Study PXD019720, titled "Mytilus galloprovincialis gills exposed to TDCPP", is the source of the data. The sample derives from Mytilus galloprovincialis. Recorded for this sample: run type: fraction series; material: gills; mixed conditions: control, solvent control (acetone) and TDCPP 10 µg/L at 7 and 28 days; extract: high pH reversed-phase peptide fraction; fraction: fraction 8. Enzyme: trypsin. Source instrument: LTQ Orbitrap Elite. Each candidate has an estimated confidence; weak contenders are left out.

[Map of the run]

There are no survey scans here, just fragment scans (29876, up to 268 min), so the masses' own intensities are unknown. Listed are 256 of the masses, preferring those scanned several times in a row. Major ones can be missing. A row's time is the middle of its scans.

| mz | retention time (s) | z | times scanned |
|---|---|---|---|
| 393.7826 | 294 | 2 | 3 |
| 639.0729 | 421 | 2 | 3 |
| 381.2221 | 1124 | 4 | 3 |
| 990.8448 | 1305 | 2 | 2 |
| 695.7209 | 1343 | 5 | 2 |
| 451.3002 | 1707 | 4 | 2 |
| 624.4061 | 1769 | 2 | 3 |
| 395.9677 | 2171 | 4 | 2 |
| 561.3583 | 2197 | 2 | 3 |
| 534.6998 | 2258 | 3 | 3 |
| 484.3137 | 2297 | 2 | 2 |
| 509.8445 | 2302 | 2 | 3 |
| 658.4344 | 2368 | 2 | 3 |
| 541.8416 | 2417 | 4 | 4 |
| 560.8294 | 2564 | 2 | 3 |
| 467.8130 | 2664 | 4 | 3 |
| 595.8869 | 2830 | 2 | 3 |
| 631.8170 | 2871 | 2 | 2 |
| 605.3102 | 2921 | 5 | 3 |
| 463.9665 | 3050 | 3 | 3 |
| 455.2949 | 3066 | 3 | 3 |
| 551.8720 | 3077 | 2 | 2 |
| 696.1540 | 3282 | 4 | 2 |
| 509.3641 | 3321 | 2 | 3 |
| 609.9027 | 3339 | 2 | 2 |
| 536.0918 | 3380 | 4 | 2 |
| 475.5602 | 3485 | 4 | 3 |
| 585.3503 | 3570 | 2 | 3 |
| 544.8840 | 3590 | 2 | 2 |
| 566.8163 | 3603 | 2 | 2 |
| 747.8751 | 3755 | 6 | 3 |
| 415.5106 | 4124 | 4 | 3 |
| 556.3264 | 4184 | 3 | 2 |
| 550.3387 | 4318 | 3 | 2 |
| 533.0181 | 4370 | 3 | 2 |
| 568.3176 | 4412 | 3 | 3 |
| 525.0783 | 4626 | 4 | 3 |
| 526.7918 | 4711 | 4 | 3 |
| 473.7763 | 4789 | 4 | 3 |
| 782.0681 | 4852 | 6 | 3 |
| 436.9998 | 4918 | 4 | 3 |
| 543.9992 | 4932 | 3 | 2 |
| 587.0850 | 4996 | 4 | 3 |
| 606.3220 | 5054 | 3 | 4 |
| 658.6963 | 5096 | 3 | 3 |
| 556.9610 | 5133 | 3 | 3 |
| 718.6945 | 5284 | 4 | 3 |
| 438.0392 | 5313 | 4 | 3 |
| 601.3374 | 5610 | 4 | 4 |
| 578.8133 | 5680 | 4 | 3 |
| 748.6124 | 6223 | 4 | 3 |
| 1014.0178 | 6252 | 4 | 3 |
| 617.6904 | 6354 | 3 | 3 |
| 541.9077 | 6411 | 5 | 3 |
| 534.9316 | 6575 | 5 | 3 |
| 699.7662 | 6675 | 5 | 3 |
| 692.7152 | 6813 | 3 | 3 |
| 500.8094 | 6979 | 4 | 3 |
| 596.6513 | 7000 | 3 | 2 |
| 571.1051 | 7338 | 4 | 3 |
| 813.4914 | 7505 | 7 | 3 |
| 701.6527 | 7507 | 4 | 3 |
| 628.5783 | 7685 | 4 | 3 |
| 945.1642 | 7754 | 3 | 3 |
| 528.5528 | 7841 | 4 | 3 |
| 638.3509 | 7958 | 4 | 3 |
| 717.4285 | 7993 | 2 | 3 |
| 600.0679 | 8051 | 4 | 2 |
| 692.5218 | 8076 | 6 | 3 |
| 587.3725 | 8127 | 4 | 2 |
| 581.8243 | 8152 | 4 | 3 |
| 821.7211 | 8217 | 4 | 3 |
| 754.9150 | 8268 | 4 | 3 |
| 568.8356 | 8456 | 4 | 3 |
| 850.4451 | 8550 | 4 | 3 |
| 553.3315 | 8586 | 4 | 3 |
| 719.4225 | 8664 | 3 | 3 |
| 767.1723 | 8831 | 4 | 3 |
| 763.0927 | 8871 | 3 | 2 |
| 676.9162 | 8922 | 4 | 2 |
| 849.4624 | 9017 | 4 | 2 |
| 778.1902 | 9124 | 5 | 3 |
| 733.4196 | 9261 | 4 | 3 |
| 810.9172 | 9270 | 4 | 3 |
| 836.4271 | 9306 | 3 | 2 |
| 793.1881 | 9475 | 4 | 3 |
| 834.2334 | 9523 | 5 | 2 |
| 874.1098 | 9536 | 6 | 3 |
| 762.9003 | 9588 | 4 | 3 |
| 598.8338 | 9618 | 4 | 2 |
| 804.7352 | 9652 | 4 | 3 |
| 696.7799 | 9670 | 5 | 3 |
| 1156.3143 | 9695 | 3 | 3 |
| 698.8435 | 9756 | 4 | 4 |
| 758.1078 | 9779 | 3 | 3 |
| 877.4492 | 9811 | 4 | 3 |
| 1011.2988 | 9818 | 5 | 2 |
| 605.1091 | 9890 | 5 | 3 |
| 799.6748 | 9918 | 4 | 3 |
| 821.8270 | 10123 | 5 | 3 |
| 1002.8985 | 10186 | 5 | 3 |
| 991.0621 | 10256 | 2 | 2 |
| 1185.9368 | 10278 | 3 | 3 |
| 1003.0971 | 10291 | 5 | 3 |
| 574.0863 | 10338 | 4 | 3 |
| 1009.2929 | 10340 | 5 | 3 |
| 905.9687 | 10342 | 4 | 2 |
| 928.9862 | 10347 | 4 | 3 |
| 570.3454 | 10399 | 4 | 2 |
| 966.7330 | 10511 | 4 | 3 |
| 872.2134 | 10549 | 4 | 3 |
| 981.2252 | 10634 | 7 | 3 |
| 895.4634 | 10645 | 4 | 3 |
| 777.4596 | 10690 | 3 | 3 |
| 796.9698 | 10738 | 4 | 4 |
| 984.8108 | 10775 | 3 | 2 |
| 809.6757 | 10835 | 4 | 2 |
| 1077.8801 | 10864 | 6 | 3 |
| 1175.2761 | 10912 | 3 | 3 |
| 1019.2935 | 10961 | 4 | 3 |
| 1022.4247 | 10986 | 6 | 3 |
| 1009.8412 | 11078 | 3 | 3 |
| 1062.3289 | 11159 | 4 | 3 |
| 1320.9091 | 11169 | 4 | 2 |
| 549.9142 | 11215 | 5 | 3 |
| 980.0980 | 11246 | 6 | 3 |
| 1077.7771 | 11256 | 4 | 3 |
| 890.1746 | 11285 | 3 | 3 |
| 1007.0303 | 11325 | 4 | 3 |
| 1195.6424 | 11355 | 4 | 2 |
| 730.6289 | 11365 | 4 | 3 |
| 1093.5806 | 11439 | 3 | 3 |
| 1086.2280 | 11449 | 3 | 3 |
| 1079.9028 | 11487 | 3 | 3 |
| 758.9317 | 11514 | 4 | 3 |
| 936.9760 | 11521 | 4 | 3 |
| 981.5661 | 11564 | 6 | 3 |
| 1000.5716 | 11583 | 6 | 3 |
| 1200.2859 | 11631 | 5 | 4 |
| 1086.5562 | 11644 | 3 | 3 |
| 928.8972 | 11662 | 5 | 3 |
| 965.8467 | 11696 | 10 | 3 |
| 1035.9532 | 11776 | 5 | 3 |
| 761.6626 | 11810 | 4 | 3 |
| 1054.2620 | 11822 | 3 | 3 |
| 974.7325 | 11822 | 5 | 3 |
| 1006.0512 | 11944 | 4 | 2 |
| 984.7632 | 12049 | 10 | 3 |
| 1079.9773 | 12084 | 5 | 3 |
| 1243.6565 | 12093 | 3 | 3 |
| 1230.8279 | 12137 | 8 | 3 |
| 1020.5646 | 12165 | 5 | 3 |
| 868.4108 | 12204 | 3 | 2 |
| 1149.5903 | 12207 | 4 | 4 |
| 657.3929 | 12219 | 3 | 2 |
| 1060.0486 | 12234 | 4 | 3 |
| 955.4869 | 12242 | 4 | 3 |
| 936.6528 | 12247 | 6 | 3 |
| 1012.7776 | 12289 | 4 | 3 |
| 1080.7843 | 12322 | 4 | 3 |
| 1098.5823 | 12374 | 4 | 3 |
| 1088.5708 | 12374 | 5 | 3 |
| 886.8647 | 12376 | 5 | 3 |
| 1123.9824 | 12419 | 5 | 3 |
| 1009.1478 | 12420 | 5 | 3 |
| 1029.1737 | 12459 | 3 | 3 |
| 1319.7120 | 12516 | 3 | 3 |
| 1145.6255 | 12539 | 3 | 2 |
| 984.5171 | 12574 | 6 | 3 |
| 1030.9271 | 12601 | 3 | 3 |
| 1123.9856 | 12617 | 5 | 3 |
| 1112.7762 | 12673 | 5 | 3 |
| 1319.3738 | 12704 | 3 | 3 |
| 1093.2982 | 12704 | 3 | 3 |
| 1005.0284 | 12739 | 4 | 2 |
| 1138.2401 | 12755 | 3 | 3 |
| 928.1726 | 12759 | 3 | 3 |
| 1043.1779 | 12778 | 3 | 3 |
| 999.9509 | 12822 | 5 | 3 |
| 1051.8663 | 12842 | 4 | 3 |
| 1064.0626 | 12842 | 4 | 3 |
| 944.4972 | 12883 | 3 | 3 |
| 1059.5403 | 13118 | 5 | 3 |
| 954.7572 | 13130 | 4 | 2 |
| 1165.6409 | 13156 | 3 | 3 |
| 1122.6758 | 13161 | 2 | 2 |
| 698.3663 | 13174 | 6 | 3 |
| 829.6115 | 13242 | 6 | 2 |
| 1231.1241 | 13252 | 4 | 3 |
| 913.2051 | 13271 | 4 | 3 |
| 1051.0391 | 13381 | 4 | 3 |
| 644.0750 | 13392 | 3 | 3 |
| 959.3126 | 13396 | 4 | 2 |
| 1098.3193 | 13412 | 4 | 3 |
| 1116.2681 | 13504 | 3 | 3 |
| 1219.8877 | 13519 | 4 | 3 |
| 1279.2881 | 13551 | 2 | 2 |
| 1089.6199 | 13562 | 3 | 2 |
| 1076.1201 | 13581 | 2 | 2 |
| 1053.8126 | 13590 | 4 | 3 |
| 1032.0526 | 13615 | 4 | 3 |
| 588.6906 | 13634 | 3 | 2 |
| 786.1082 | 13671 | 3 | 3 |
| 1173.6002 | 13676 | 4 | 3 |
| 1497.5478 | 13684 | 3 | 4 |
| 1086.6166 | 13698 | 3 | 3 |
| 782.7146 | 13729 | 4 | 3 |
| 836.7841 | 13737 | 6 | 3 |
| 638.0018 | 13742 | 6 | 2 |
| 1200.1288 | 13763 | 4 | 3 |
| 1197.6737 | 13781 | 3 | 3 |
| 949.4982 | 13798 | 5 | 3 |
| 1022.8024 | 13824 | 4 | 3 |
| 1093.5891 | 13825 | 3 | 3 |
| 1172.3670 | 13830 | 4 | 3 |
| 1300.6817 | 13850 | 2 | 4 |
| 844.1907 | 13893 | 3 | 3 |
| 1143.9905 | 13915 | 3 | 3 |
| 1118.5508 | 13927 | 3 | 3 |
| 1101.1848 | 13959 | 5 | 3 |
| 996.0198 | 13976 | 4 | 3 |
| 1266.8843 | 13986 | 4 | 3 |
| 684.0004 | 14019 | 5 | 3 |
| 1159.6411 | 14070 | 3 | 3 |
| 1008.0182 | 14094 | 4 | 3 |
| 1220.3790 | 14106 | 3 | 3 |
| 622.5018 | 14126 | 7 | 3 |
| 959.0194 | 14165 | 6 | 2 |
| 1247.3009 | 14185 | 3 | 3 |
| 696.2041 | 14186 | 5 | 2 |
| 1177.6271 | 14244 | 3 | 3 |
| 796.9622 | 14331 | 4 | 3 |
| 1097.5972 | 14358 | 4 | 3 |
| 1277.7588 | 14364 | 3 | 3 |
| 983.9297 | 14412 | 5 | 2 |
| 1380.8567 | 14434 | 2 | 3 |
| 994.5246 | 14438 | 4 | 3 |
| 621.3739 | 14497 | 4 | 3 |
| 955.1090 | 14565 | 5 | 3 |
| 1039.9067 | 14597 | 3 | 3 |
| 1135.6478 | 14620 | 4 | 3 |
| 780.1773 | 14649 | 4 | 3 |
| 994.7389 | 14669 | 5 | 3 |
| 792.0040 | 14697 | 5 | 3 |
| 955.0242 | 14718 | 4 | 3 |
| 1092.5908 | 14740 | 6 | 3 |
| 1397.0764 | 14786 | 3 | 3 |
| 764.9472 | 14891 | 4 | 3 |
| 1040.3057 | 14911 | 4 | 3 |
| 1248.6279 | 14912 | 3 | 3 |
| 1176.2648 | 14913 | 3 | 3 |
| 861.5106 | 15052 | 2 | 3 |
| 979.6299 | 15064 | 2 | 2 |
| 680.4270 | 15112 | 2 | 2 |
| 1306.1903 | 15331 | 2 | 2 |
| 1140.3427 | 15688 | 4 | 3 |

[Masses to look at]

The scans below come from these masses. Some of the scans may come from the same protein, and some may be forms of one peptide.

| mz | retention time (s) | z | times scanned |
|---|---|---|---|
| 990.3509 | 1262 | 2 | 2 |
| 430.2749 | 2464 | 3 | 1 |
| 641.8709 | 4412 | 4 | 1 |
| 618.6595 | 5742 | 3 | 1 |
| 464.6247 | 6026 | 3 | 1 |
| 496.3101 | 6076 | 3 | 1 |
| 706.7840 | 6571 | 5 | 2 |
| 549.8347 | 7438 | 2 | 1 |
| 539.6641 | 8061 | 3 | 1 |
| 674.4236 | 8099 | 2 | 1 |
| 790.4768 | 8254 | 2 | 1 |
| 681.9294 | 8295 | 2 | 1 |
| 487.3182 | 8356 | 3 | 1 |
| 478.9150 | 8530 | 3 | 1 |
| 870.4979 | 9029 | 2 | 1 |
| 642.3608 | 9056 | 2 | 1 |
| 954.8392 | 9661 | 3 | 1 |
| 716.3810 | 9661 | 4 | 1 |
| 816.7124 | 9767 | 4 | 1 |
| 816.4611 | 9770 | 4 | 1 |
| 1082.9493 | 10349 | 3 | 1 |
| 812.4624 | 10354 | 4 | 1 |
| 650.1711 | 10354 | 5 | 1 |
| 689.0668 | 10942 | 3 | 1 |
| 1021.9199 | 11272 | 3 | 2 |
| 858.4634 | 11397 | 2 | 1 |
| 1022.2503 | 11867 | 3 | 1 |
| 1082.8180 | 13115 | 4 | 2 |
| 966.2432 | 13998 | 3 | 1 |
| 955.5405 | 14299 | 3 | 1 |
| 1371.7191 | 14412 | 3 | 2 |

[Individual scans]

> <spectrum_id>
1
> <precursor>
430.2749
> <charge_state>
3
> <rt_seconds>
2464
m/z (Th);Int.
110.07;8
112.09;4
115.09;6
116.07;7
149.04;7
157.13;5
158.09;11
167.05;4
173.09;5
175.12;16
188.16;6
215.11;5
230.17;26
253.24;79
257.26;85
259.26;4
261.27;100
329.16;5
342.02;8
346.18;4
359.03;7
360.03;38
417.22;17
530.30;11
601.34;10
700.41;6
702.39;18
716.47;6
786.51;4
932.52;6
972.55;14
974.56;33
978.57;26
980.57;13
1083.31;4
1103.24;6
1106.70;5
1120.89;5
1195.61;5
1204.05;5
Ranking:
1. [TMT6plex]-K[TMT6plex]TALAGGGR | very high
From: Centrin-1 (MGAL_10B060771, A0A8B6BX68)
Explained peaks:
m/z 112.09: R-17 immonium
m/z 158.09: y1-17
m/z 175.12: y1
m/z 215.11: y2-17
m/z 230.17: cleaved tag
m/z 329.16: y4-17
m/z 346.18: y4
m/z 417.22: y5
m/z 530.30: y6
m/z 601.34: y7
m/z 702.39: y8

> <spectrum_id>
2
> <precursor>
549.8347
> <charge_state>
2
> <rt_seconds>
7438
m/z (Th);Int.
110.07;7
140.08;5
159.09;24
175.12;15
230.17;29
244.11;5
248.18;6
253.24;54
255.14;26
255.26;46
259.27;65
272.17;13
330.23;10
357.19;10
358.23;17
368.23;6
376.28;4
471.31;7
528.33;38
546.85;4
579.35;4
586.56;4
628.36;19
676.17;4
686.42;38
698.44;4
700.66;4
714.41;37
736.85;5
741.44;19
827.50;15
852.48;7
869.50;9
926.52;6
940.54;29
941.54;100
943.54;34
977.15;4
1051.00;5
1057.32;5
Ranking:
1. [TMT6plex]-QLGWLPR | very high
From: Glutathione S-transferase 3, mitochondrial (MGAL_10B073118, A0A8B6FZP1)
Explained peaks:
m/z 159.09: W immonium
m/z 175.12: y1
m/z 230.17: cleaved tag
m/z 255.14: y2-17
m/z 272.17: y2
m/z 330.23: a1
m/z 357.19: internal LGW
m/z 358.23: b1
m/z 368.23: y3-17
m/z 471.31: b2
m/z 528.33: b3
m/z 628.36: y5
m/z 686.42: a4
m/z 714.41: b4
m/z 741.44: y6
m/z 827.50: b5

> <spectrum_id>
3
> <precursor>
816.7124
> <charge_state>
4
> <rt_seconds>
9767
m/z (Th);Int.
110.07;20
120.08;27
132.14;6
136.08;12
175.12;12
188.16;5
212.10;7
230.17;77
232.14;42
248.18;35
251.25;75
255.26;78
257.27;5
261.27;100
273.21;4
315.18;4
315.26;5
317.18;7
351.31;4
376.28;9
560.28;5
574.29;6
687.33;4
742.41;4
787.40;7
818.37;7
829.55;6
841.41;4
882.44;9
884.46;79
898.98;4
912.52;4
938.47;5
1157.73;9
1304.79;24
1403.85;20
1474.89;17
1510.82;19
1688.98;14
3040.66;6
Ranking:
1. [TMT6plex]-LK[TMT6plex]ELGGTFVAVDM[Oxidation]WK[TMT6plex]PNVQVDGR with an M+1 precursor | high
From: DJ-1/PfpI domain-containing protein (MGAL_10B009790, A0A8B6DHR2)
Explained peaks:
m/z 120.08: F immonium
m/z 175.12: y1
m/z 230.17: cleaved tag
m/z 232.14: y2
m/z 315.26: a1
m/z 574.29: y5
m/z 787.40: y7
m/z 829.55: b3
m/z 884.46: y8
m/z 1157.73: b7
m/z 1304.79: b8
m/z 1403.85: b9
m/z 1474.89: b10
m/z 1510.82: y11-64
m/z 1688.98: b12

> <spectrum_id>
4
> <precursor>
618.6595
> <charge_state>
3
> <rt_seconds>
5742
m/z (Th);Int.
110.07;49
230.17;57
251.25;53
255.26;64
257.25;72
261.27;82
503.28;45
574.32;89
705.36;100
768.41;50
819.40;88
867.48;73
Ranking:
1. [TMT6plex]-SWAMNPAVTQNHIR | high
From: 15-hydroxyprostaglandin dehydrogenase [NAD(+)] (MGAL_10B059740, A0A8B6EKZ9)
Explained peaks:
m/z 110.07: H immonium
m/z 230.17: cleaved tag
m/z 503.28: b2
m/z 574.32: b3
m/z 705.36: b4
m/z 768.41: y6
m/z 819.40: b5
m/z 867.48: y7

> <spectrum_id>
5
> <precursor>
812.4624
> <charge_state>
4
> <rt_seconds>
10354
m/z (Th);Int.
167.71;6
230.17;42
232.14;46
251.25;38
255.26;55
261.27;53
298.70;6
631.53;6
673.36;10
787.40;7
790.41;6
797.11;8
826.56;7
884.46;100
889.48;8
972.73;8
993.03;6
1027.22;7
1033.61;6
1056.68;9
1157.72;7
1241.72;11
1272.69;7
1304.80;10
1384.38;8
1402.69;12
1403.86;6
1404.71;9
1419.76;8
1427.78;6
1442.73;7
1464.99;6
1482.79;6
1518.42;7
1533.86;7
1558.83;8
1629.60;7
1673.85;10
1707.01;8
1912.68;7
Ranking:
1. [TMT6plex]-LK[TMT6plex]ELGGTFVAVDMWK[TMT6plex]PNVQVDGR | very high
From: DJ-1/PfpI domain-containing protein (MGAL_10B009790, A0A8B6DHR2)
Explained peaks:
m/z 230.17: cleaved tag
m/z 232.14: y2
m/z 673.36: y6
m/z 787.40: y7
m/z 790.41: internal DMWK[TMT6plex]
m/z 884.46: y8
m/z 1056.68: b6
m/z 1157.72: b7
m/z 1241.72: y9
m/z 1304.80: b8
m/z 1403.86: b9
m/z 1427.78: y10
m/z 1558.83: y11
m/z 1673.85: y12

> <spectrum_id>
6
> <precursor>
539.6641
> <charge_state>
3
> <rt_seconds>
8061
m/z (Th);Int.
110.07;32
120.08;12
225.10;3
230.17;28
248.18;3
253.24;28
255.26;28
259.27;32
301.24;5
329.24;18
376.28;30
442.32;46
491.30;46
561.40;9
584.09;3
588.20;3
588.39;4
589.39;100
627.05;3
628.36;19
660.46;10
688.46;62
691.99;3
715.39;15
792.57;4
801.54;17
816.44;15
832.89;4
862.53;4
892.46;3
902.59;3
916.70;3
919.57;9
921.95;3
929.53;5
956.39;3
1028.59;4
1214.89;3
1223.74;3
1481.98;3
Ranking:
1. [TMT6plex]-VLFVLTSHDK[TMT6plex] | very high
From: DJ-1/PfpI domain-containing protein (MGAL_10B009790, A0A8B6DHR2)
Explained peaks:
m/z 110.07: H immonium
m/z 120.08: F immonium
m/z 225.10: internal SH
m/z 230.17: cleaved tag
m/z 301.24: a1
m/z 329.24: b1
m/z 376.28: y1
m/z 442.32: b2
m/z 491.30: y2
m/z 561.40: a3
m/z 589.39: b3
m/z 628.36: y3
m/z 660.46: a4
m/z 688.46: b4
m/z 715.39: y4
m/z 801.54: b5
m/z 816.44: y5
m/z 902.59: b6
m/z 929.53: y6
m/z 1028.59: y7

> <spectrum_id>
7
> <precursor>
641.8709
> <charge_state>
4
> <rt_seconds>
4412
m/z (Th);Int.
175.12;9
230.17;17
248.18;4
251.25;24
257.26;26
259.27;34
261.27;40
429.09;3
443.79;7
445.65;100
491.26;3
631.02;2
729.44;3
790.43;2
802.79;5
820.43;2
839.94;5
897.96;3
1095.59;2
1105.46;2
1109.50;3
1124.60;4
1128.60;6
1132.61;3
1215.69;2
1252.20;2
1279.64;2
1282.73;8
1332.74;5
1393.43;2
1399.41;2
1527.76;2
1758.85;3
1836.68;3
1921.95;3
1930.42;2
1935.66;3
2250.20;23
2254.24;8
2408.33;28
Ranking:
1. [TMT6plex]-AK[TMT6plex]LDTSSNGPSSK[TMT6plex]LNTTR | low
From: Microtubule-associated protein 1 (MGAL_10B001951, A0A8B6FCP0), if the peptide is right
Explained peaks:
m/z 175.12: y1
m/z 230.17: cleaved tag
m/z 443.79: b4(2+)
m/z 491.26: y4
m/z 839.94: y14(2+)
m/z 1215.69: y9-17
m/z 1282.73: precursor(2+)
m/z 1332.74: b9

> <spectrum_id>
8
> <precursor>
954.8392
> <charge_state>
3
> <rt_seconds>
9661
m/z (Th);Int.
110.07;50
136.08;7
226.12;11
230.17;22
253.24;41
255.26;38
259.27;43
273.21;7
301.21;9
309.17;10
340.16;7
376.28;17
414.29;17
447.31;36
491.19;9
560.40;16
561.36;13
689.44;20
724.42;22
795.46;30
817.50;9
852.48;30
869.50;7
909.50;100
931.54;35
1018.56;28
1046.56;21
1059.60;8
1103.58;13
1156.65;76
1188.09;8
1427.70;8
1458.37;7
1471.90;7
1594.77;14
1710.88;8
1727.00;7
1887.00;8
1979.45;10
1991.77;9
Ranking:
1. [TMT6plex]-AIFYAGGHGPMFDLPQNQEIAK[TMT6plex] | very high
From: DJ-1/PfpI domain-containing protein (MGAL_10B009790, A0A8B6DHR2)
Explained peaks:
m/z 110.07: H immonium
m/z 136.08: Y immonium
m/z 226.12: internal PQ
m/z 230.17: cleaved tag
m/z 273.21: a1
m/z 301.21: b1
m/z 340.16: internal PQN
m/z 376.28: y1
m/z 414.29: b2
m/z 447.31: y2
m/z 491.19: internal PMFD
m/z 560.40: y3
m/z 561.36: b3
m/z 689.44: y4
m/z 724.42: b4
m/z 795.46: b5
m/z 817.50: y5
m/z 852.48: b6
m/z 909.50: b7
m/z 931.54: y6
m/z 1018.56: a8
m/z 1046.56: b8
m/z 1059.60: y7
m/z 1103.58: b9
m/z 1156.65: y8

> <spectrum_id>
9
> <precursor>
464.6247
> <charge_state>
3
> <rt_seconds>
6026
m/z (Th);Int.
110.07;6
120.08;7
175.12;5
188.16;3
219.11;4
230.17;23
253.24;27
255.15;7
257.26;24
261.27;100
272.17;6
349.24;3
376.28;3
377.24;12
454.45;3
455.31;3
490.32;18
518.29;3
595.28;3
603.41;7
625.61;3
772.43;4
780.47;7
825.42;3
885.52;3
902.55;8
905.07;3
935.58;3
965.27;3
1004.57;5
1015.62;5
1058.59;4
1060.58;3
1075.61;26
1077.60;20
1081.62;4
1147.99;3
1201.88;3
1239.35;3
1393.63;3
Ranking:
1. [TMT6plex]-FIIC[Carbamidomethyl]K[TMT6plex]PR | high
From: Uncharacterized protein (MGAL_10B081295, A0A8B6ET74)
Explained peaks:
m/z 120.08: F immonium
m/z 175.12: y1
m/z 230.17: cleaved tag
m/z 255.15: y2-17
m/z 272.17: y2
m/z 349.24: a1
m/z 377.24: b1
m/z 490.32: b2
m/z 603.41: b3
m/z 772.43: y4-17
m/z 885.52: y5-17
m/z 902.55: y5
m/z 1015.62: y6

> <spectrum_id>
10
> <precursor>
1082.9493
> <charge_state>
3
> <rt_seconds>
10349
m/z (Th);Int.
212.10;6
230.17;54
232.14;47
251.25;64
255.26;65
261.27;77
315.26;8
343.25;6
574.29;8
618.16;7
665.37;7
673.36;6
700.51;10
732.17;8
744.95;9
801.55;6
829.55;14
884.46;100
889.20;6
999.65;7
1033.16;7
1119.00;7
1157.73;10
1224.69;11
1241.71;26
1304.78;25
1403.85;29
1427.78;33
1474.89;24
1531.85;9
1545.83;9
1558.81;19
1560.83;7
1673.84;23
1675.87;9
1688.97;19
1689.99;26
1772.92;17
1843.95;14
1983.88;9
Same neutral mass as scan 5, at another charge and at about the same time. Shared peaks include scan 5's b9, y2, y6, y8, y9, y10, y11 and y12.
Ranking:
1. [TMT6plex]-LK[TMT6plex]ELGGTFVAVDMWK[TMT6plex]PNVQVDGR | very high
From: DJ-1/PfpI domain-containing protein (MGAL_10B009790, A0A8B6DHR2)
Explained peaks:
m/z 212.10: internal PN
m/z 230.17: cleaved tag
m/z 232.14: y2
m/z 315.26: a1
m/z 343.25: b1
m/z 574.29: y5
m/z 673.36: y6
m/z 700.51: b2
m/z 801.55: a3
m/z 829.55: b3
m/z 884.46: y8
m/z 999.65: b5
m/z 1157.73: b7
m/z 1224.69: y9-17
m/z 1241.71: y9
m/z 1304.78: b8
m/z 1403.85: b9
m/z 1427.78: y10
m/z 1474.89: b10
m/z 1558.81: y11
m/z 1673.84: y12
m/z 1688.97: b12
m/z 1689.99: b12 iso1
m/z 1772.92: y13
m/z 1843.95: y14

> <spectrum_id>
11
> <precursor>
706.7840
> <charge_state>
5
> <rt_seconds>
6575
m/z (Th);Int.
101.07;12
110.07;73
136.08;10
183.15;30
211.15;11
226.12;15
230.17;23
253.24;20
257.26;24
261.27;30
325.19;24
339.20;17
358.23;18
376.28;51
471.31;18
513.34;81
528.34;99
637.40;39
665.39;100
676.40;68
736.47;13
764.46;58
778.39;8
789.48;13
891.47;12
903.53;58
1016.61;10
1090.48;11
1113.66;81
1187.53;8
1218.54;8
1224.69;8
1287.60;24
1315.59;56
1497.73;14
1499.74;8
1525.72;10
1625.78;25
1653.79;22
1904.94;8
Ranking:
1. [TMT6plex]-QLGHVPQQC[Carbamidomethyl]TRPMTSQPLQPINLYHK[TMT6plex] | high
From: Microtubule-associated protein 1 (MGAL_10B001951, A0A8B6FCP0)
Explained peaks:
m/z 101.07: Q immonium
m/z 110.07: H immonium
m/z 136.08: Y immonium
m/z 183.15: internal PL-28
m/z 211.15: internal PL
m/z 226.12: internal PQ
m/z 230.17: cleaved tag
m/z 325.19: internal VPQ
m/z 339.20: internal QPL
m/z 358.23: b1
m/z 376.28: y1
m/z 471.31: b2
m/z 513.34: y2
m/z 528.34: b3
m/z 637.40: a4
m/z 665.39: b4
m/z 676.40: y3
m/z 736.47: a5
m/z 764.46: b5
m/z 789.48: y4
m/z 903.53: y5
m/z 1016.61: y6
m/z 1113.66: y7
m/z 1224.69: y8-17

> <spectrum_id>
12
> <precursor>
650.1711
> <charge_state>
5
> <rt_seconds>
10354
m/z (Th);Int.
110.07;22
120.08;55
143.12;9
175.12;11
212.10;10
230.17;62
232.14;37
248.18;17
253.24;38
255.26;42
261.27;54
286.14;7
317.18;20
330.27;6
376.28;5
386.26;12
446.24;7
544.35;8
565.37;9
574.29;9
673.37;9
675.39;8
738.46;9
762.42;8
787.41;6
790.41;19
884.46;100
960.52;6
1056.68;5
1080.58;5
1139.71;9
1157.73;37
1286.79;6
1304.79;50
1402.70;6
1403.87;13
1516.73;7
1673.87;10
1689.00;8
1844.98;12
Same neutral mass as scan 5, at another charge and at about the same time. Shared peaks include that scan's b7, b8, b9, y2, y6, y7, y8 and y12.
Ranking:
1. [TMT6plex]-LK[TMT6plex]ELGGTFVAVDMWK[TMT6plex]PNVQVDGR | very high
From: DJ-1/PfpI domain-containing protein (MGAL_10B009790, A0A8B6DHR2)
Explained peaks:
m/z 120.08: F immonium
m/z 175.12: y1
m/z 212.10: internal PN
m/z 230.17: cleaved tag
m/z 232.14: y2
m/z 286.14: internal AVD
m/z 446.24: y4
m/z 544.35: internal WK[TMT6plex]
m/z 574.29: y5
m/z 673.37: y6
m/z 675.39: internal MWK[TMT6plex]
m/z 787.41: y7
m/z 790.41: internal DMWK[TMT6plex]
m/z 884.46: y8
m/z 1056.68: b6
m/z 1139.71: b7-18
m/z 1157.73: b7
m/z 1286.79: b8-18
m/z 1304.79: b8
m/z 1403.87: b9
m/z 1673.87: y12
m/z 1689.00: b12

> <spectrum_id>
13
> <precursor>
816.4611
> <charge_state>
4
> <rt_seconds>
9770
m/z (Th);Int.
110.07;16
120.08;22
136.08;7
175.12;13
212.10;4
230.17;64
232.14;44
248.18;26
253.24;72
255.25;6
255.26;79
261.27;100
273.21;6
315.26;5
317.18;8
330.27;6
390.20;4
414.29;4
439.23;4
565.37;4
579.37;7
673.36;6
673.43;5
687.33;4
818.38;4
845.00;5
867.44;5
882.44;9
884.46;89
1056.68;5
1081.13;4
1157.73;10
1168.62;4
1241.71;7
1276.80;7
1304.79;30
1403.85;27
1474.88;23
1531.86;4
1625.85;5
Compared with scan 10, this peptide measures about 15.99 Da heavier. Shared peaks include that scan's b7, b8, b9, y2, y6, y8 and y9.
Ranking:
1. [TMT6plex]-LK[TMT6plex]ELGGTFVAVDM[Oxidation]WK[TMT6plex]PNVQVDGR | very high
From: DJ-1/PfpI domain-containing protein (MGAL_10B009790, A0A8B6DHR2)
Explained peaks:
m/z 120.08: F immonium
m/z 175.12: y1
m/z 230.17: cleaved tag
m/z 232.14: y2
m/z 315.26: a1
m/z 439.23: internal PNVQ
m/z 579.37: b7(2+)
m/z 673.36: y6
m/z 845.00: b12(2+)
m/z 867.44: y8-17
m/z 884.46: y8
m/z 1056.68: b6
m/z 1157.73: b7
m/z 1241.71: y9
m/z 1276.80: a8
m/z 1304.79: b8
m/z 1403.85: b9
m/z 1625.85: y12-64

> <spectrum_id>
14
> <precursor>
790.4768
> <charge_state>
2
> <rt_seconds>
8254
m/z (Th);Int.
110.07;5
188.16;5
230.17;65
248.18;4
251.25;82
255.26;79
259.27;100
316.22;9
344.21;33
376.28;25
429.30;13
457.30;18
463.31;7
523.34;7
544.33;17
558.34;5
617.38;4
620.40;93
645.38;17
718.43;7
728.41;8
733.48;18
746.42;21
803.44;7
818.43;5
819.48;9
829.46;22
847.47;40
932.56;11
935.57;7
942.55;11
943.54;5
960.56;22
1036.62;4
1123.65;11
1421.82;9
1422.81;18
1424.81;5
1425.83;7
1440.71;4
Ranking:
1. [TMT6plex]-NLSTTTLPFK[TMT6plex] | very high
From: Cilia- and flagella-associated protein 77 (MGAL_10B044027, A0A8B6F8W6)
Explained peaks:
m/z 230.17: cleaved tag
m/z 316.22: a1
m/z 344.21: b1
m/z 376.28: y1
m/z 429.30: a2
m/z 457.30: b2
m/z 523.34: y2
m/z 544.33: b3
m/z 617.38: a4
m/z 620.40: y3
m/z 645.38: b4
m/z 718.43: a5
m/z 728.41: b5-18
m/z 733.48: y4
m/z 746.42: b5
m/z 819.48: a6
m/z 829.46: b6-18
m/z 847.47: b6
m/z 932.56: a7
m/z 935.57: y6
m/z 942.55: b7-18
m/z 960.56: b7
m/z 1036.62: y7
m/z 1123.65: y8

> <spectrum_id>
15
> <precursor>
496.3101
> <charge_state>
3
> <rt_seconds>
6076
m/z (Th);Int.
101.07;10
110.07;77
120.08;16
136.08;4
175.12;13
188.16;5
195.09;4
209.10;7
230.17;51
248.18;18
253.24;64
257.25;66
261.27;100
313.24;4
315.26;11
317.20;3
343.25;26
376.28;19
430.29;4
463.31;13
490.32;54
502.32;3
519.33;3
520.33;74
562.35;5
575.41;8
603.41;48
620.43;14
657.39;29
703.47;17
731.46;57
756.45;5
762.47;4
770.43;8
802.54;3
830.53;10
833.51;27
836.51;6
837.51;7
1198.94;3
Ranking:
1. [TMT6plex]-IFLQVHGSK[TMT6plex] | very high
From: Solute carrier family 25 (Mitochondrial phosphate transporter), member 23/24/25/41 (MGAL_10B016271, A0A8B6GJA5)
Explained peaks:
m/z 101.07: Q immonium
m/z 110.07: H immonium
m/z 120.08: F immonium
m/z 195.09: internal HG
m/z 230.17: cleaved tag
m/z 315.26: a1
m/z 343.25: b1
m/z 376.28: y1
m/z 463.31: y2
m/z 490.32: b2
m/z 502.32: y3-18
m/z 520.33: y3
m/z 575.41: a3
m/z 603.41: b3
m/z 657.39: y4
m/z 703.47: a4
m/z 731.46: b4
m/z 756.45: y5
m/z 802.54: a5
m/z 830.53: b5

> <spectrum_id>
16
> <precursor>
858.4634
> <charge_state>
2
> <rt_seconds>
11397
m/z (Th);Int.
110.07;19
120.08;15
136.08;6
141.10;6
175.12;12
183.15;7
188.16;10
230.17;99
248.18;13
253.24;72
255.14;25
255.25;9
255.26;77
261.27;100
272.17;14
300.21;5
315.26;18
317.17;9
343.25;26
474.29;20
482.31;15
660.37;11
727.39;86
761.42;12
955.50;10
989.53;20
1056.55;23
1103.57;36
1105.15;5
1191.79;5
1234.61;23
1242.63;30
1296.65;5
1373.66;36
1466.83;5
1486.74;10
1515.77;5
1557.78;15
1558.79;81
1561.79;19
Ranking:
1. [TMT6plex]-LMWTIDGGMPIPR | very high
From: Nuclear protein MDM1 (MGAL_10B091164, A0A8B6FBF4)
Explained peaks:
m/z 175.12: y1
m/z 230.17: cleaved tag
m/z 255.14: y2-17
m/z 272.17: y2
m/z 315.26: a1
m/z 343.25: b1
m/z 474.29: b2
m/z 482.31: y4
m/z 660.37: b3
m/z 727.39: y7
m/z 761.42: b4
m/z 955.50: y9
m/z 989.53: b6
m/z 1056.55: y10
m/z 1103.57: b8
m/z 1234.61: b9
m/z 1242.63: y11
m/z 1373.66: y12

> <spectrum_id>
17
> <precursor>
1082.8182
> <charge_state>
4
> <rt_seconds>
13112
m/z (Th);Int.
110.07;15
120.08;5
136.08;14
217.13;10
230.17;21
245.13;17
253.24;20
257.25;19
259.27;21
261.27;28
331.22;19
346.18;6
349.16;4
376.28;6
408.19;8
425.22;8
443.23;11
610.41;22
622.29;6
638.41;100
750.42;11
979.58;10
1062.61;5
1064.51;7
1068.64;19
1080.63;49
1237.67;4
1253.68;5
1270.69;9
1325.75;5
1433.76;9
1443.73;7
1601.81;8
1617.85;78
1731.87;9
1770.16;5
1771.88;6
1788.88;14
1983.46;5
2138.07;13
Ranking:
1. [TMT6plex]-TPPLPPFTPFYVDLTYIPNHGNPSYSDIEFFK[TMT6plex]R | high
From: Microtubule-associated protein 1 (MGAL_10B001951, A0A8B6FCP0)
Explained peaks:
m/z 110.07: H immonium
m/z 120.08: F immonium
m/z 136.08: Y immonium
m/z 217.13: internal PF-28
m/z 230.17: cleaved tag
m/z 245.13: internal PF
m/z 331.22: b1
m/z 346.18: internal PFT
m/z 349.16: internal PNH
m/z 408.19: internal PFY
m/z 443.23: internal PPFT
m/z 610.41: a4
m/z 622.29: internal PFYVD
m/z 638.41: b4
m/z 979.58: b7
m/z 1062.61: b8-18
m/z 1068.64: y6
m/z 1080.63: b8
m/z 1253.68: y8-17
m/z 1270.69: y8
m/z 1433.76: y9
m/z 1617.85: y11
m/z 1731.87: y12
m/z 1771.88: y13-17

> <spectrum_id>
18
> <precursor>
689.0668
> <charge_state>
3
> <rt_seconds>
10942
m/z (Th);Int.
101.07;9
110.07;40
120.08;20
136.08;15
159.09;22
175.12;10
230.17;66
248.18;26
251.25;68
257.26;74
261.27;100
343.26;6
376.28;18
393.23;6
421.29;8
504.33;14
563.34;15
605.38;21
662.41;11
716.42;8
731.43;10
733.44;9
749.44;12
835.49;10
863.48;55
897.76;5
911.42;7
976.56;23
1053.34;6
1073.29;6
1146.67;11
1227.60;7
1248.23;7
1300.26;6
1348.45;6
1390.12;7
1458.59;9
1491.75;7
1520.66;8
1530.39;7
Ranking:
1. [TMT6plex]-YLGVSNLLGWQTQK[TMT6plex] | very high
From: NADP-dependent oxidoreductase domain-containing protein (MGAL_10B063621, A0A8B6GN13)
Explained peaks:
m/z 101.07: Q immonium
m/z 136.08: Y immonium
m/z 159.09: W immonium
m/z 230.17: cleaved tag
m/z 376.28: y1
m/z 393.23: b1
m/z 504.33: y2
m/z 563.34: b3
m/z 605.38: y3
m/z 662.41: b4
m/z 716.42: y4-17
m/z 731.43: b5-18
m/z 733.44: y4
m/z 749.44: b5
m/z 835.49: a6
m/z 863.48: b6
m/z 976.56: b7
m/z 1146.67: b9

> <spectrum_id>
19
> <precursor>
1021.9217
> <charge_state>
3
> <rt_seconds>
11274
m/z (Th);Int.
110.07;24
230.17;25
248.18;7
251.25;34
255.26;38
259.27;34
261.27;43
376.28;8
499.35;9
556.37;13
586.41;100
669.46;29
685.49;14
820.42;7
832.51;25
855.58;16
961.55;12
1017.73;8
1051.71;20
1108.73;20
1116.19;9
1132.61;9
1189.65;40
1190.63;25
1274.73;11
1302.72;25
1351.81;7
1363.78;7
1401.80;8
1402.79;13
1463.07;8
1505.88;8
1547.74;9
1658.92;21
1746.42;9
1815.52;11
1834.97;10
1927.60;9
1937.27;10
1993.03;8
Ranking:
1. [TMT6plex]-IGVGIYENGGIVSAVC[Carbamidomethyl]HGPVGLVPLK[TMT6plex] | very high
From: DJ-1/PfpI domain-containing protein (MGAL_10B009790, A0A8B6DHR2)
Explained peaks:
m/z 110.07: H immonium
m/z 230.17: cleaved tag
m/z 376.28: y1
m/z 499.35: b3
m/z 556.37: b4
m/z 586.41: y3
m/z 669.46: b5
m/z 685.49: y4
m/z 832.51: b6
m/z 855.58: y6
m/z 961.55: b7
m/z 1051.71: y8
m/z 1108.73: y9
m/z 1132.61: b9
m/z 1189.65: b10
m/z 1274.73: a11
m/z 1302.72: b11
m/z 1401.80: b12
m/z 1658.92: b15

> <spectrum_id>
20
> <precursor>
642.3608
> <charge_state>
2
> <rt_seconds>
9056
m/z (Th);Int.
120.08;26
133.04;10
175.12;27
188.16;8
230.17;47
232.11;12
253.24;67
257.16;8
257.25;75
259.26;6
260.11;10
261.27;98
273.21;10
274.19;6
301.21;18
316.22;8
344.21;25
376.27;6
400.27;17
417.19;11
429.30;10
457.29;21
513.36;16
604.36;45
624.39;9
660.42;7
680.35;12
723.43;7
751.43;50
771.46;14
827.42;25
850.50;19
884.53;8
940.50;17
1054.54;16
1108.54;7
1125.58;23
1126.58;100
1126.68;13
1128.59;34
Ranking:
1. [TMT6plex]-NIFFVC[Carbamidomethyl]VR | very high
From: Uncharacterized protein (MGAL_10B024340, A0A8B6GD71)
Explained peaks:
m/z 120.08: F immonium
m/z 133.04: C(cam) immonium
m/z 175.12: y1
m/z 230.17: cleaved tag
m/z 257.16: y2-17
m/z 274.19: y2
m/z 316.22: a1
m/z 344.21: b1
m/z 417.19: y3-17
m/z 429.30: a2
m/z 457.29: b2
m/z 604.36: b3
m/z 680.35: y5
m/z 723.43: a4
m/z 751.43: b4
m/z 827.42: y6
m/z 850.50: b5
m/z 940.50: y7
Another precursor seems to contribute: [TMT6plex]-AVIFFTK[TMT6plex] (2+, m/z 642.41): y1 376.27, b2 400.27, b3 513.36, y3 624.39, b4 660.42, y4 771.46, y5 884.53

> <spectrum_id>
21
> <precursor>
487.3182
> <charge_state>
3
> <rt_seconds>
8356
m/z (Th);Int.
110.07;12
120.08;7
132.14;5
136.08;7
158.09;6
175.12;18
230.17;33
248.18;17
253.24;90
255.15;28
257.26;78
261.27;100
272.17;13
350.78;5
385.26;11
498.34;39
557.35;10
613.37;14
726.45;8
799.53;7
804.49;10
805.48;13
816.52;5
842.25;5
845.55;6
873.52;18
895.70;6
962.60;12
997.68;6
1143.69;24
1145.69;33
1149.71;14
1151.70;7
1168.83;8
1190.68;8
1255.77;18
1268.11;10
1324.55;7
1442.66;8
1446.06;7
Ranking:
1. [TMT6plex]-K[TMT6plex]FLDILPR | very high
From: Blast:Caspase-8 (MGAL_10B094505, A0A8B6F139)
Explained peaks:
m/z 120.08: F immonium
m/z 158.09: y1-17
m/z 175.12: y1
m/z 230.17: cleaved tag
m/z 255.15: y2-17
m/z 272.17: y2
m/z 385.26: y3
m/z 498.34: y4
m/z 613.37: y5
m/z 726.45: y6
m/z 873.52: y7
m/z 962.60: b4

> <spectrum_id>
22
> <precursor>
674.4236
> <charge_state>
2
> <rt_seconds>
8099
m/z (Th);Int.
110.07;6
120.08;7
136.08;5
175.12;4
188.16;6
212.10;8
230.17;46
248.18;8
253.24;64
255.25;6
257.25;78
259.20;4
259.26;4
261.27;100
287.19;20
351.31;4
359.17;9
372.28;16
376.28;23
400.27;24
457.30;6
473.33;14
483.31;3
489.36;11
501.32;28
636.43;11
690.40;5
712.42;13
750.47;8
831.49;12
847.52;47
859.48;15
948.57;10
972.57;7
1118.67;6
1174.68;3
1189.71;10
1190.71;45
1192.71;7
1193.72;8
Ranking:
1. [TMT6plex]-GLTPNFLK[TMT6plex] | very high
From: Solute carrier family 25 (Mitochondrial phosphate transporter), member 23/24/25/41 (MGAL_10B016271, A0A8B6GJA5)
Explained peaks:
m/z 120.08: F immonium
m/z 230.17: cleaved tag
m/z 259.20: a1
m/z 287.19: b1
m/z 359.17: internal PNF
m/z 372.28: a2
m/z 376.28: y1
m/z 400.27: b2
m/z 473.33: a3
m/z 483.31: b3-18
m/z 489.36: y2
m/z 501.32: b3
m/z 636.43: y3
m/z 712.42: b5
m/z 750.47: y4
m/z 831.49: a6
m/z 847.52: y5
m/z 859.48: b6
m/z 948.57: y6
m/z 972.57: b7

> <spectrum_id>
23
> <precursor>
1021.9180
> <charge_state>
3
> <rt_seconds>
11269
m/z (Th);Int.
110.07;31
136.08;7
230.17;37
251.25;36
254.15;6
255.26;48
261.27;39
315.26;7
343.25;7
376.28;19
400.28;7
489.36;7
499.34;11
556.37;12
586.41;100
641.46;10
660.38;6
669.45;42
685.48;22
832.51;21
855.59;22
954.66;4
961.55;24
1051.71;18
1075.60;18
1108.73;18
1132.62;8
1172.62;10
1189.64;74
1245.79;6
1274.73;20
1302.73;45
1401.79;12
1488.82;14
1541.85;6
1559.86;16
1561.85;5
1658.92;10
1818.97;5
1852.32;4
Same precursor as scan 19 and at about the same time. Recurring here: that scan's b11, b12, y1, y3, y4, y6, y8 and y9.
Ranking:
1. [TMT6plex]-IGVGIYENGGIVSAVC[Carbamidomethyl]HGPVGLVPLK[TMT6plex] | very high
From: DJ-1/PfpI domain-containing protein (MGAL_10B009790, A0A8B6DHR2)
Explained peaks:
m/z 110.07: H immonium
m/z 136.08: Y immonium
m/z 230.17: cleaved tag
m/z 254.15: internal GPV
m/z 315.26: a1
m/z 343.25: b1
m/z 376.28: y1
m/z 400.28: b2
m/z 489.36: y2
m/z 499.34: b3
m/z 556.37: b4
m/z 586.41: y3
m/z 641.46: a5
m/z 669.45: b5
m/z 685.48: y4
m/z 832.51: b6
m/z 855.59: y6
m/z 954.66: y7
m/z 961.55: b7
m/z 1051.71: y8
m/z 1075.60: b8
m/z 1108.73: y9
m/z 1132.62: b9
m/z 1172.62: b10-17
m/z 1189.64: b10
m/z 1245.79: y10
m/z 1274.73: a11
m/z 1302.73: b11
m/z 1401.79: b12
m/z 1488.82: b13
m/z 1541.85: b14-18
m/z 1559.86: b14
m/z 1818.97: b16

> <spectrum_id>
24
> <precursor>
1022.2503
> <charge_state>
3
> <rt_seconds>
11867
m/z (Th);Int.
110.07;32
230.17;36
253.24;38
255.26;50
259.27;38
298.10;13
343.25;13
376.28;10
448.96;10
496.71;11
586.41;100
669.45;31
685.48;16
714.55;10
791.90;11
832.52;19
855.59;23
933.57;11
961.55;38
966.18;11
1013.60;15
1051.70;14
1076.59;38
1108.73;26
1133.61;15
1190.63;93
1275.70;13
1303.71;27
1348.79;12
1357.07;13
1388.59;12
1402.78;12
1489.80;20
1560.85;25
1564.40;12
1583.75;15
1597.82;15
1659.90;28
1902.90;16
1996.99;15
Compared with scan 19, the neutral mass is about 0.99 Da heavier. Recurring here: scan 19's b6, b7, y1, y3, y4, y6, y8 and y9. Shifted by that mass: that scan's b9 to 1133.61, b10 to 1190.63, b11 to 1303.71, b12 to 1402.78, b15 to 1659.90.
Ranking:
1. [TMT6plex]-IGVGIYEN[Deamidated]GGIVSAVC[Carbamidomethyl]HGPVGLVPLK[TMT6plex] | very high
From: DJ-1/PfpI domain-containing protein (MGAL_10B009790, A0A8B6DHR2)
Explained peaks:
m/z 110.07: H immonium
m/z 230.17: cleaved tag
m/z 298.10: internal C[Carbamidomethyl]H
m/z 343.25: b1
m/z 376.28: y1
m/z 586.41: y3
m/z 669.45: b5
m/z 685.48: y4
m/z 832.52: b6
m/z 855.59: y6
m/z 961.55: b7
m/z 1051.70: y8
m/z 1076.59: b8
m/z 1108.73: y9
m/z 1133.61: b9
m/z 1190.63: b10
m/z 1303.71: b11
m/z 1402.78: b12
m/z 1489.80: b13
m/z 1560.85: b14
m/z 1659.90: b15
m/z 1996.99: b18-17

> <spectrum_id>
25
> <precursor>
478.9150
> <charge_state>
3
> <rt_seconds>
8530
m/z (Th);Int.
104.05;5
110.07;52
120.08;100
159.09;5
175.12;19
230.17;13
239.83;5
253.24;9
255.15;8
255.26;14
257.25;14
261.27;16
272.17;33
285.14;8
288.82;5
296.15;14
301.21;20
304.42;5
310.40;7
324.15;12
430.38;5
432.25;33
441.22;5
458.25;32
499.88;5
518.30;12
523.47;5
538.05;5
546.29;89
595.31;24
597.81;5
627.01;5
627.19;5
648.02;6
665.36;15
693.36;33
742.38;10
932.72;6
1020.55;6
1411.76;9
Ranking:
1. [TMT6plex]-AMNFFHWPR | very high
From: Uncharacterized protein (MGAL_10B024340, A0A8B6GD71)
Explained peaks:
m/z 104.05: M immonium
m/z 110.07: H immonium
m/z 120.08: F immonium
m/z 159.09: W immonium
m/z 175.12: y1
m/z 230.17: cleaved tag
m/z 255.15: y2-17
m/z 272.17: y2
m/z 285.14: internal FH
m/z 296.15: internal HW-28
m/z 301.21: b1
m/z 324.15: internal HW
m/z 432.25: b2
m/z 441.22: y3-17
m/z 458.25: y3
m/z 518.30: a3
m/z 546.29: b3
m/z 595.31: y4
m/z 665.36: a4
m/z 693.36: b4
m/z 742.38: y5

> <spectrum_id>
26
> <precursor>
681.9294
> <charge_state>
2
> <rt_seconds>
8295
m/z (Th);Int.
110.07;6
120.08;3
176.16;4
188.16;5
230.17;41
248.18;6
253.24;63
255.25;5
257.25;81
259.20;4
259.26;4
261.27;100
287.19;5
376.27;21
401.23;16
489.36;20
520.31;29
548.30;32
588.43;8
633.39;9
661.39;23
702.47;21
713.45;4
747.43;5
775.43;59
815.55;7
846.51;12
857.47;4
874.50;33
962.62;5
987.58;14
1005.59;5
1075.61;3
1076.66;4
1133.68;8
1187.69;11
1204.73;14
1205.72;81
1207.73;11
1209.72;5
Ranking:
1. [TMT6plex]-GNFINVLK[TMT6plex] | very high
From: Solute carrier family 25 (Mitochondrial phosphate transporter), member 23/24/25/41 (MGAL_10B016271, A0A8B6GJA5)
Explained peaks:
m/z 120.08: F immonium
m/z 230.17: cleaved tag
m/z 259.20: a1
m/z 287.19: b1
m/z 376.27: y1
m/z 401.23: b2
m/z 489.36: y2
m/z 520.31: a3
m/z 548.30: b3
m/z 588.43: y3
m/z 633.39: a4
m/z 661.39: b4
m/z 702.47: y4
m/z 747.43: a5
m/z 775.43: b5
m/z 815.55: y5
m/z 846.51: a6
m/z 857.47: b6-17
m/z 874.50: b6
m/z 962.62: y6
m/z 987.58: b7
m/z 1076.66: y7

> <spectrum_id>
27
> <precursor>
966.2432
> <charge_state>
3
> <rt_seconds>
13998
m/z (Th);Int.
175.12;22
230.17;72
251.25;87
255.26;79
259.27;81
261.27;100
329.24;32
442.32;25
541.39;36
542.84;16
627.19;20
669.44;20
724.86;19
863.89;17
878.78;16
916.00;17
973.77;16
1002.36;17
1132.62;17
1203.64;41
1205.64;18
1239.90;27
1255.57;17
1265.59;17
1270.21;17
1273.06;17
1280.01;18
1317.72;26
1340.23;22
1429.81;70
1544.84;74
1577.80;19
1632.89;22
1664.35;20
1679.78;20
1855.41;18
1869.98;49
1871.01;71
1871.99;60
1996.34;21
Ranking:
1. [TMT6plex]-VIVQK[TMT6plex]PTQDIIAMEQLIVMLR | very high
From: FHA domain-containing protein (MGAL_10B009428, A0A8B6FS94)
Explained peaks:
m/z 175.12: y1
m/z 230.17: cleaved tag
m/z 329.24: b1
m/z 442.32: b2
m/z 541.39: b3
m/z 669.44: b4
m/z 1132.62: y9
m/z 1203.64: y10
m/z 1429.81: y12
m/z 1544.84: y13
m/z 1871.01: y16

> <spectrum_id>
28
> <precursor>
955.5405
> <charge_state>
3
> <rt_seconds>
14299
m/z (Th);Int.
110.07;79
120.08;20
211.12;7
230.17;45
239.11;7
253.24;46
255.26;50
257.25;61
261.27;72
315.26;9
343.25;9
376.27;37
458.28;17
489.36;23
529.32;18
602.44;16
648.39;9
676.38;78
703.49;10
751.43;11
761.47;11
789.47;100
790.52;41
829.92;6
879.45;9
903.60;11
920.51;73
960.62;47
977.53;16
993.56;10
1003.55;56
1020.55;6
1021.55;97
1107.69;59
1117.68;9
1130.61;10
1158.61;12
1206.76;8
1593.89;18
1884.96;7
Ranking:
1. [TMT6plex]-IDAFLMTHLGTDNVFGISTLLK[TMT6plex] | very high
From: Microtubule-associated protein 1 (MGAL_10B001951, A0A8B6FCP0)
Explained peaks:
m/z 110.07: H immonium
m/z 120.08: F immonium
m/z 211.12: internal TH-28
m/z 230.17: cleaved tag
m/z 239.11: internal TH
m/z 315.26: a1
m/z 343.25: b1
m/z 376.27: y1
m/z 458.28: b2
m/z 489.36: y2
m/z 529.32: b3
m/z 602.44: y3
m/z 648.39: a4
m/z 676.38: b4
m/z 703.49: y4
m/z 761.47: a5
m/z 789.47: b5
m/z 790.52: y5
m/z 829.92: b13(2+)
m/z 879.45: b14(2+)
m/z 903.60: y6
m/z 920.51: b6
m/z 960.62: y7
m/z 993.56: a7
m/z 1003.55: b7-18
m/z 1021.55: b7
m/z 1107.69: y8
m/z 1130.61: a8
m/z 1158.61: b8
m/z 1206.76: y9
m/z 1593.89: y13

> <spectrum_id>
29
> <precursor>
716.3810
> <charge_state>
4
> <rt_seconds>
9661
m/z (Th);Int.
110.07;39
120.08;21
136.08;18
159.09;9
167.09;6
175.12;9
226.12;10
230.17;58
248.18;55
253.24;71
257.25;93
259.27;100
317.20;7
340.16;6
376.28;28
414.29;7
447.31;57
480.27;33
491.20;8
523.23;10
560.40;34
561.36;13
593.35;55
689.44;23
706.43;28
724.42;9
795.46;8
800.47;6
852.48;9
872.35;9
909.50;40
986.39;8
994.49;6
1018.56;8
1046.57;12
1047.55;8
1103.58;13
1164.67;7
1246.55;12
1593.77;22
Same neutral mass as scan 8, in a different charge state and at about the same time. Shared peaks include that scan's b6, b7, b8, b9, y1, y2, y3 and y4.
Ranking:
1. [TMT6plex]-AIFYAGGHGPMFDLPQNQEIAK[TMT6plex] | very high
From: DJ-1/PfpI domain-containing protein (MGAL_10B009790, A0A8B6DHR2)
Explained peaks:
m/z 110.07: H immonium
m/z 120.08: F immonium
m/z 136.08: Y immonium
m/z 230.17: cleaved tag
m/z 340.16: internal PQN
m/z 376.28: y1
m/z 414.29: b2
m/z 447.31: y2
m/z 491.20: internal PMFD
m/z 560.40: y3
m/z 561.36: b3
m/z 689.44: y4
m/z 724.42: b4
m/z 795.46: b5
m/z 800.47: y5-17
m/z 852.48: b6
m/z 909.50: b7
m/z 1018.56: a8
m/z 1046.57: b8
m/z 1103.58: b9
m/z 1593.77: b13

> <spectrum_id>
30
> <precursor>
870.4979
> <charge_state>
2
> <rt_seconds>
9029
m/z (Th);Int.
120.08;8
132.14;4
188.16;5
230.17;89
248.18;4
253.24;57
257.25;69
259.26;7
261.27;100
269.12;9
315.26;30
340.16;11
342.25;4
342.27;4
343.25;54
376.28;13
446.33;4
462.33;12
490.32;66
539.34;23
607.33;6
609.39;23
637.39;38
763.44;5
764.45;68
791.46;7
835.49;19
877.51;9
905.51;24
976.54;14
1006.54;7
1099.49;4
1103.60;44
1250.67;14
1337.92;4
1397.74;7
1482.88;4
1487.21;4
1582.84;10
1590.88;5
Ranking:
1. [TMT6plex]-IFFPGNAPQYK[TMT6plex] | very high
From: Microtubule-associated protein 1 (MGAL_10B001951, A0A8B6FCP0)
Explained peaks:
m/z 120.08: F immonium
m/z 230.17: cleaved tag
m/z 269.12: internal PGN
m/z 315.26: a1
m/z 340.16: internal PGNA
m/z 343.25: b1
m/z 376.28: y1
m/z 462.33: a2
m/z 490.32: b2
m/z 539.34: y2
m/z 609.39: a3
m/z 637.39: b3
m/z 764.45: y4
m/z 791.46: b5
m/z 835.49: y5
m/z 905.51: b6
m/z 976.54: b7
m/z 1006.54: y7
m/z 1103.60: y8
m/z 1250.67: y9
m/z 1397.74: y10

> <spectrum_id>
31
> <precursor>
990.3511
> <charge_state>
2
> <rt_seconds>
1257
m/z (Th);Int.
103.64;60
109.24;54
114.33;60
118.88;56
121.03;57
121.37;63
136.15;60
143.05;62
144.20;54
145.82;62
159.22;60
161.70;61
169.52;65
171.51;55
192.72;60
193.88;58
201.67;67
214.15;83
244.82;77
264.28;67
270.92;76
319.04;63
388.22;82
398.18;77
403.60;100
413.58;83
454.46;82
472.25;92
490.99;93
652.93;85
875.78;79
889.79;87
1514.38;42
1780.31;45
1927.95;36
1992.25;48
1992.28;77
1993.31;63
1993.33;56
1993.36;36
Ranking: unidentified

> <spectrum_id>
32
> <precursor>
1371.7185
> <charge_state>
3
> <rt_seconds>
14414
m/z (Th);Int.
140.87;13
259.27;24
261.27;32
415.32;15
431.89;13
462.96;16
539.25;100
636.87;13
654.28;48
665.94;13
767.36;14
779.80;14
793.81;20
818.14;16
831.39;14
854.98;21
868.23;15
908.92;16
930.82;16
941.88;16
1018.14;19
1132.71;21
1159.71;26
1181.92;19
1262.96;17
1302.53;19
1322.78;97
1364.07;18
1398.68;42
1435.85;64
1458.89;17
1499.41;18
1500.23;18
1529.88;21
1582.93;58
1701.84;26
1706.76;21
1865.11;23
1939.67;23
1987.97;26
Ranking:
1. [TMT6plex]-FNK[TMT6plex]PTLYIFPGSEGDSSLFGVSGFNLLIN[Deamidated]GGYSR | high
From: Microtubule-associated protein 1 (MGAL_10B001951, A0A8B6FCP0)
Explained peaks:
m/z 539.25: y5
m/z 654.28: y6
m/z 767.36: y7
m/z 1159.71: b6
m/z 1322.78: b7
m/z 1398.68: y13
m/z 1435.85: b8
m/z 1582.93: b9
m/z 1701.84: y16

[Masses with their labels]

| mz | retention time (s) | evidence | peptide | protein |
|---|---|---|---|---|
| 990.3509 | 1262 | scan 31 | no label | - |
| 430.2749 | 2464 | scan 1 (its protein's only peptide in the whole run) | [TMT6plex]-K[TMT6plex]TALAGGGR | Centrin-1 (A0A8B6BX68) (rests on one peptide) |
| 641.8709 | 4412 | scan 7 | [TMT6plex]-AK[TMT6plex]LDTSSNGPSSK[TMT6plex]LNTTR (uncertain) | Microtubule-associated protein 1 (A0A8B6FCP0), if the peptide is right |
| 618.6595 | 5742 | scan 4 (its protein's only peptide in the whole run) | [TMT6plex]-SWAMNPAVTQNHIR | 15-hydroxyprostaglandin dehydrogenase [NAD(+)] (A0A8B6EKZ9) (rests on one peptide) |
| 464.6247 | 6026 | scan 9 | [TMT6plex]-FIIC[Carbamidomethyl]K[TMT6plex]PR | Uncharacterized protein (A0A8B6ET74) |
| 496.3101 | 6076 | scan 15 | [TMT6plex]-IFLQVHGSK[TMT6plex] | Solute carrier family 25 (Mitochondrial phosphate transporter), member 23/24/25/41 (A0A8B6GJA5) |
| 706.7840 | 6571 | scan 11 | [TMT6plex]-QLGHVPQQC[Carbamidomethyl]TRPMTSQPLQPINLYHK[TMT6plex] | Microtubule-associated protein 1 (A0A8B6FCP0) |
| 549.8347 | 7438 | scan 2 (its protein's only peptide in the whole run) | [TMT6plex]-QLGWLPR | Glutathione S-transferase 3, mitochondrial (A0A8B6FZP1) (rests on one peptide) |
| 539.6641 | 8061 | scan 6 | [TMT6plex]-VLFVLTSHDK[TMT6plex] | DJ-1/PfpI domain-containing protein (A0A8B6DHR2) |
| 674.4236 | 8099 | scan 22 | [TMT6plex]-GLTPNFLK[TMT6plex] | Solute carrier family 25 (Mitochondrial phosphate transporter), member 23/24/25/41 (A0A8B6GJA5) |
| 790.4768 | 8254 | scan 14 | [TMT6plex]-NLSTTTLPFK[TMT6plex] | Cilia- and flagella-associated protein 77 (A0A8B6F8W6) |
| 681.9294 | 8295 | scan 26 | [TMT6plex]-GNFINVLK[TMT6plex] | Solute carrier family 25 (Mitochondrial phosphate transporter), member 23/24/25/41 (A0A8B6GJA5) |
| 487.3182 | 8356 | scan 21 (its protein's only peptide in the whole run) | [TMT6plex]-K[TMT6plex]FLDILPR | Blast:Caspase-8 (A0A8B6F139) (rests on one peptide) |
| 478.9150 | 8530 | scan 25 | [TMT6plex]-AMNFFHWPR | Uncharacterized protein (A0A8B6GD71) |
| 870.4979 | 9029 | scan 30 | [TMT6plex]-IFFPGNAPQYK[TMT6plex] | Microtubule-associated protein 1 (A0A8B6FCP0) |
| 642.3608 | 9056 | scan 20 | [TMT6plex]-NIFFVC[Carbamidomethyl]VR | Uncharacterized protein (A0A8B6GD71) |
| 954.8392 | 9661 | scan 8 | [TMT6plex]-AIFYAGGHGPMFDLPQNQEIAK[TMT6plex] | DJ-1/PfpI domain-containing protein (A0A8B6DHR2) |
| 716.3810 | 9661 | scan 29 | [TMT6plex]-AIFYAGGHGPMFDLPQNQEIAK[TMT6plex] | DJ-1/PfpI domain-containing protein (A0A8B6DHR2) |
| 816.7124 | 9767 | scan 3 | [TMT6plex]-LK[TMT6plex]ELGGTFVAVDM[Oxidation]WK[TMT6plex]PNVQVDGR with an M+1 precursor | DJ-1/PfpI domain-containing protein (A0A8B6DHR2) |
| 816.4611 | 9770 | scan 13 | [TMT6plex]-LK[TMT6plex]ELGGTFVAVDM[Oxidation]WK[TMT6plex]PNVQVDGR | DJ-1/PfpI domain-containing protein (A0A8B6DHR2) |
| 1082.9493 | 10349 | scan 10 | [TMT6plex]-LK[TMT6plex]ELGGTFVAVDMWK[TMT6plex]PNVQVDGR | DJ-1/PfpI domain-containing protein (A0A8B6DHR2) |
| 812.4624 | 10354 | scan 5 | [TMT6plex]-LK[TMT6plex]ELGGTFVAVDMWK[TMT6plex]PNVQVDGR | DJ-1/PfpI domain-containing protein (A0A8B6DHR2) |
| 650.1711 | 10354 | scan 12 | [TMT6plex]-LK[TMT6plex]ELGGTFVAVDMWK[TMT6plex]PNVQVDGR | DJ-1/PfpI domain-containing protein (A0A8B6DHR2) |
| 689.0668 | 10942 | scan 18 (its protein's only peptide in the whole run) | [TMT6plex]-YLGVSNLLGWQTQK[TMT6plex] | NADP-dependent oxidoreductase domain-containing protein (A0A8B6GN13) (rests on one peptide) |
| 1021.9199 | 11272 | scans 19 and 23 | [TMT6plex]-IGVGIYENGGIVSAVC[Carbamidomethyl]HGPVGLVPLK[TMT6plex] | DJ-1/PfpI domain-containing protein (A0A8B6DHR2) |
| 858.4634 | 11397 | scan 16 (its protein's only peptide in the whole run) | [TMT6plex]-LMWTIDGGMPIPR | Nuclear protein MDM1 (A0A8B6FBF4) (rests on one peptide) |
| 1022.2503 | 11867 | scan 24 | [TMT6plex]-IGVGIYEN[Deamidated]GGIVSAVC[Carbamidomethyl]HGPVGLVPLK[TMT6plex] | DJ-1/PfpI domain-containing protein (A0A8B6DHR2) |
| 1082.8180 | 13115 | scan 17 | [TMT6plex]-TPPLPPFTPFYVDLTYIPNHGNPSYSDIEFFK[TMT6plex]R | Microtubule-associated protein 1 (A0A8B6FCP0) |
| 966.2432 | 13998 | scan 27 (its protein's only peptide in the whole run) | [TMT6plex]-VIVQK[TMT6plex]PTQDIIAMEQLIVMLR | FHA domain-containing protein (A0A8B6FS94) (rests on one peptide) |
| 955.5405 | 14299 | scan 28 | [TMT6plex]-IDAFLMTHLGTDNVFGISTLLK[TMT6plex] | Microtubule-associated protein 1 (A0A8B6FCP0) |
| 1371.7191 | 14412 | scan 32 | [TMT6plex]-FNK[TMT6plex]PTLYIFPGSEGDSSLFGVSGFNLLIN[Deamidated]GGYSR | Microtubule-associated protein 1 (A0A8B6FCP0) |

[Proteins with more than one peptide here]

- Scans 3, 5, 6, 8, 10, 12, 13, 19, 23, 24 and 29: 4 peptides of DJ-1/PfpI domain-containing protein (MGAL_10B009790, A0A8B6DHR2). These scans cover residues 23-32, 116-163 and 201-223 of its 244 residues.
- Scans 11, 17, 28, 30 and 32: 5 peptides of Microtubule-associated protein 1 (MGAL_10B001951, A0A8B6FCP0). These scans cover residues 240-273, 287-308, 363-388, 454-464 and 1408-1440 of its 1529 residues. Scan 7 may belong here too.
- Scans 15, 22 and 26: 3 peptides of Solute carrier family 25 (Mitochondrial phosphate transporter), member 23/24/25/41 (MGAL_10B016271, A0A8B6GJA5). These scans cover residues 313-321, 346-353 and 533-540 of its 681 residues.
- Scans 20 and 25: 2 peptides of Uncharacterized protein (MGAL_10B024340, A0A8B6GD71). These scans cover residues 47-55 and 104-111 of its 123 residues.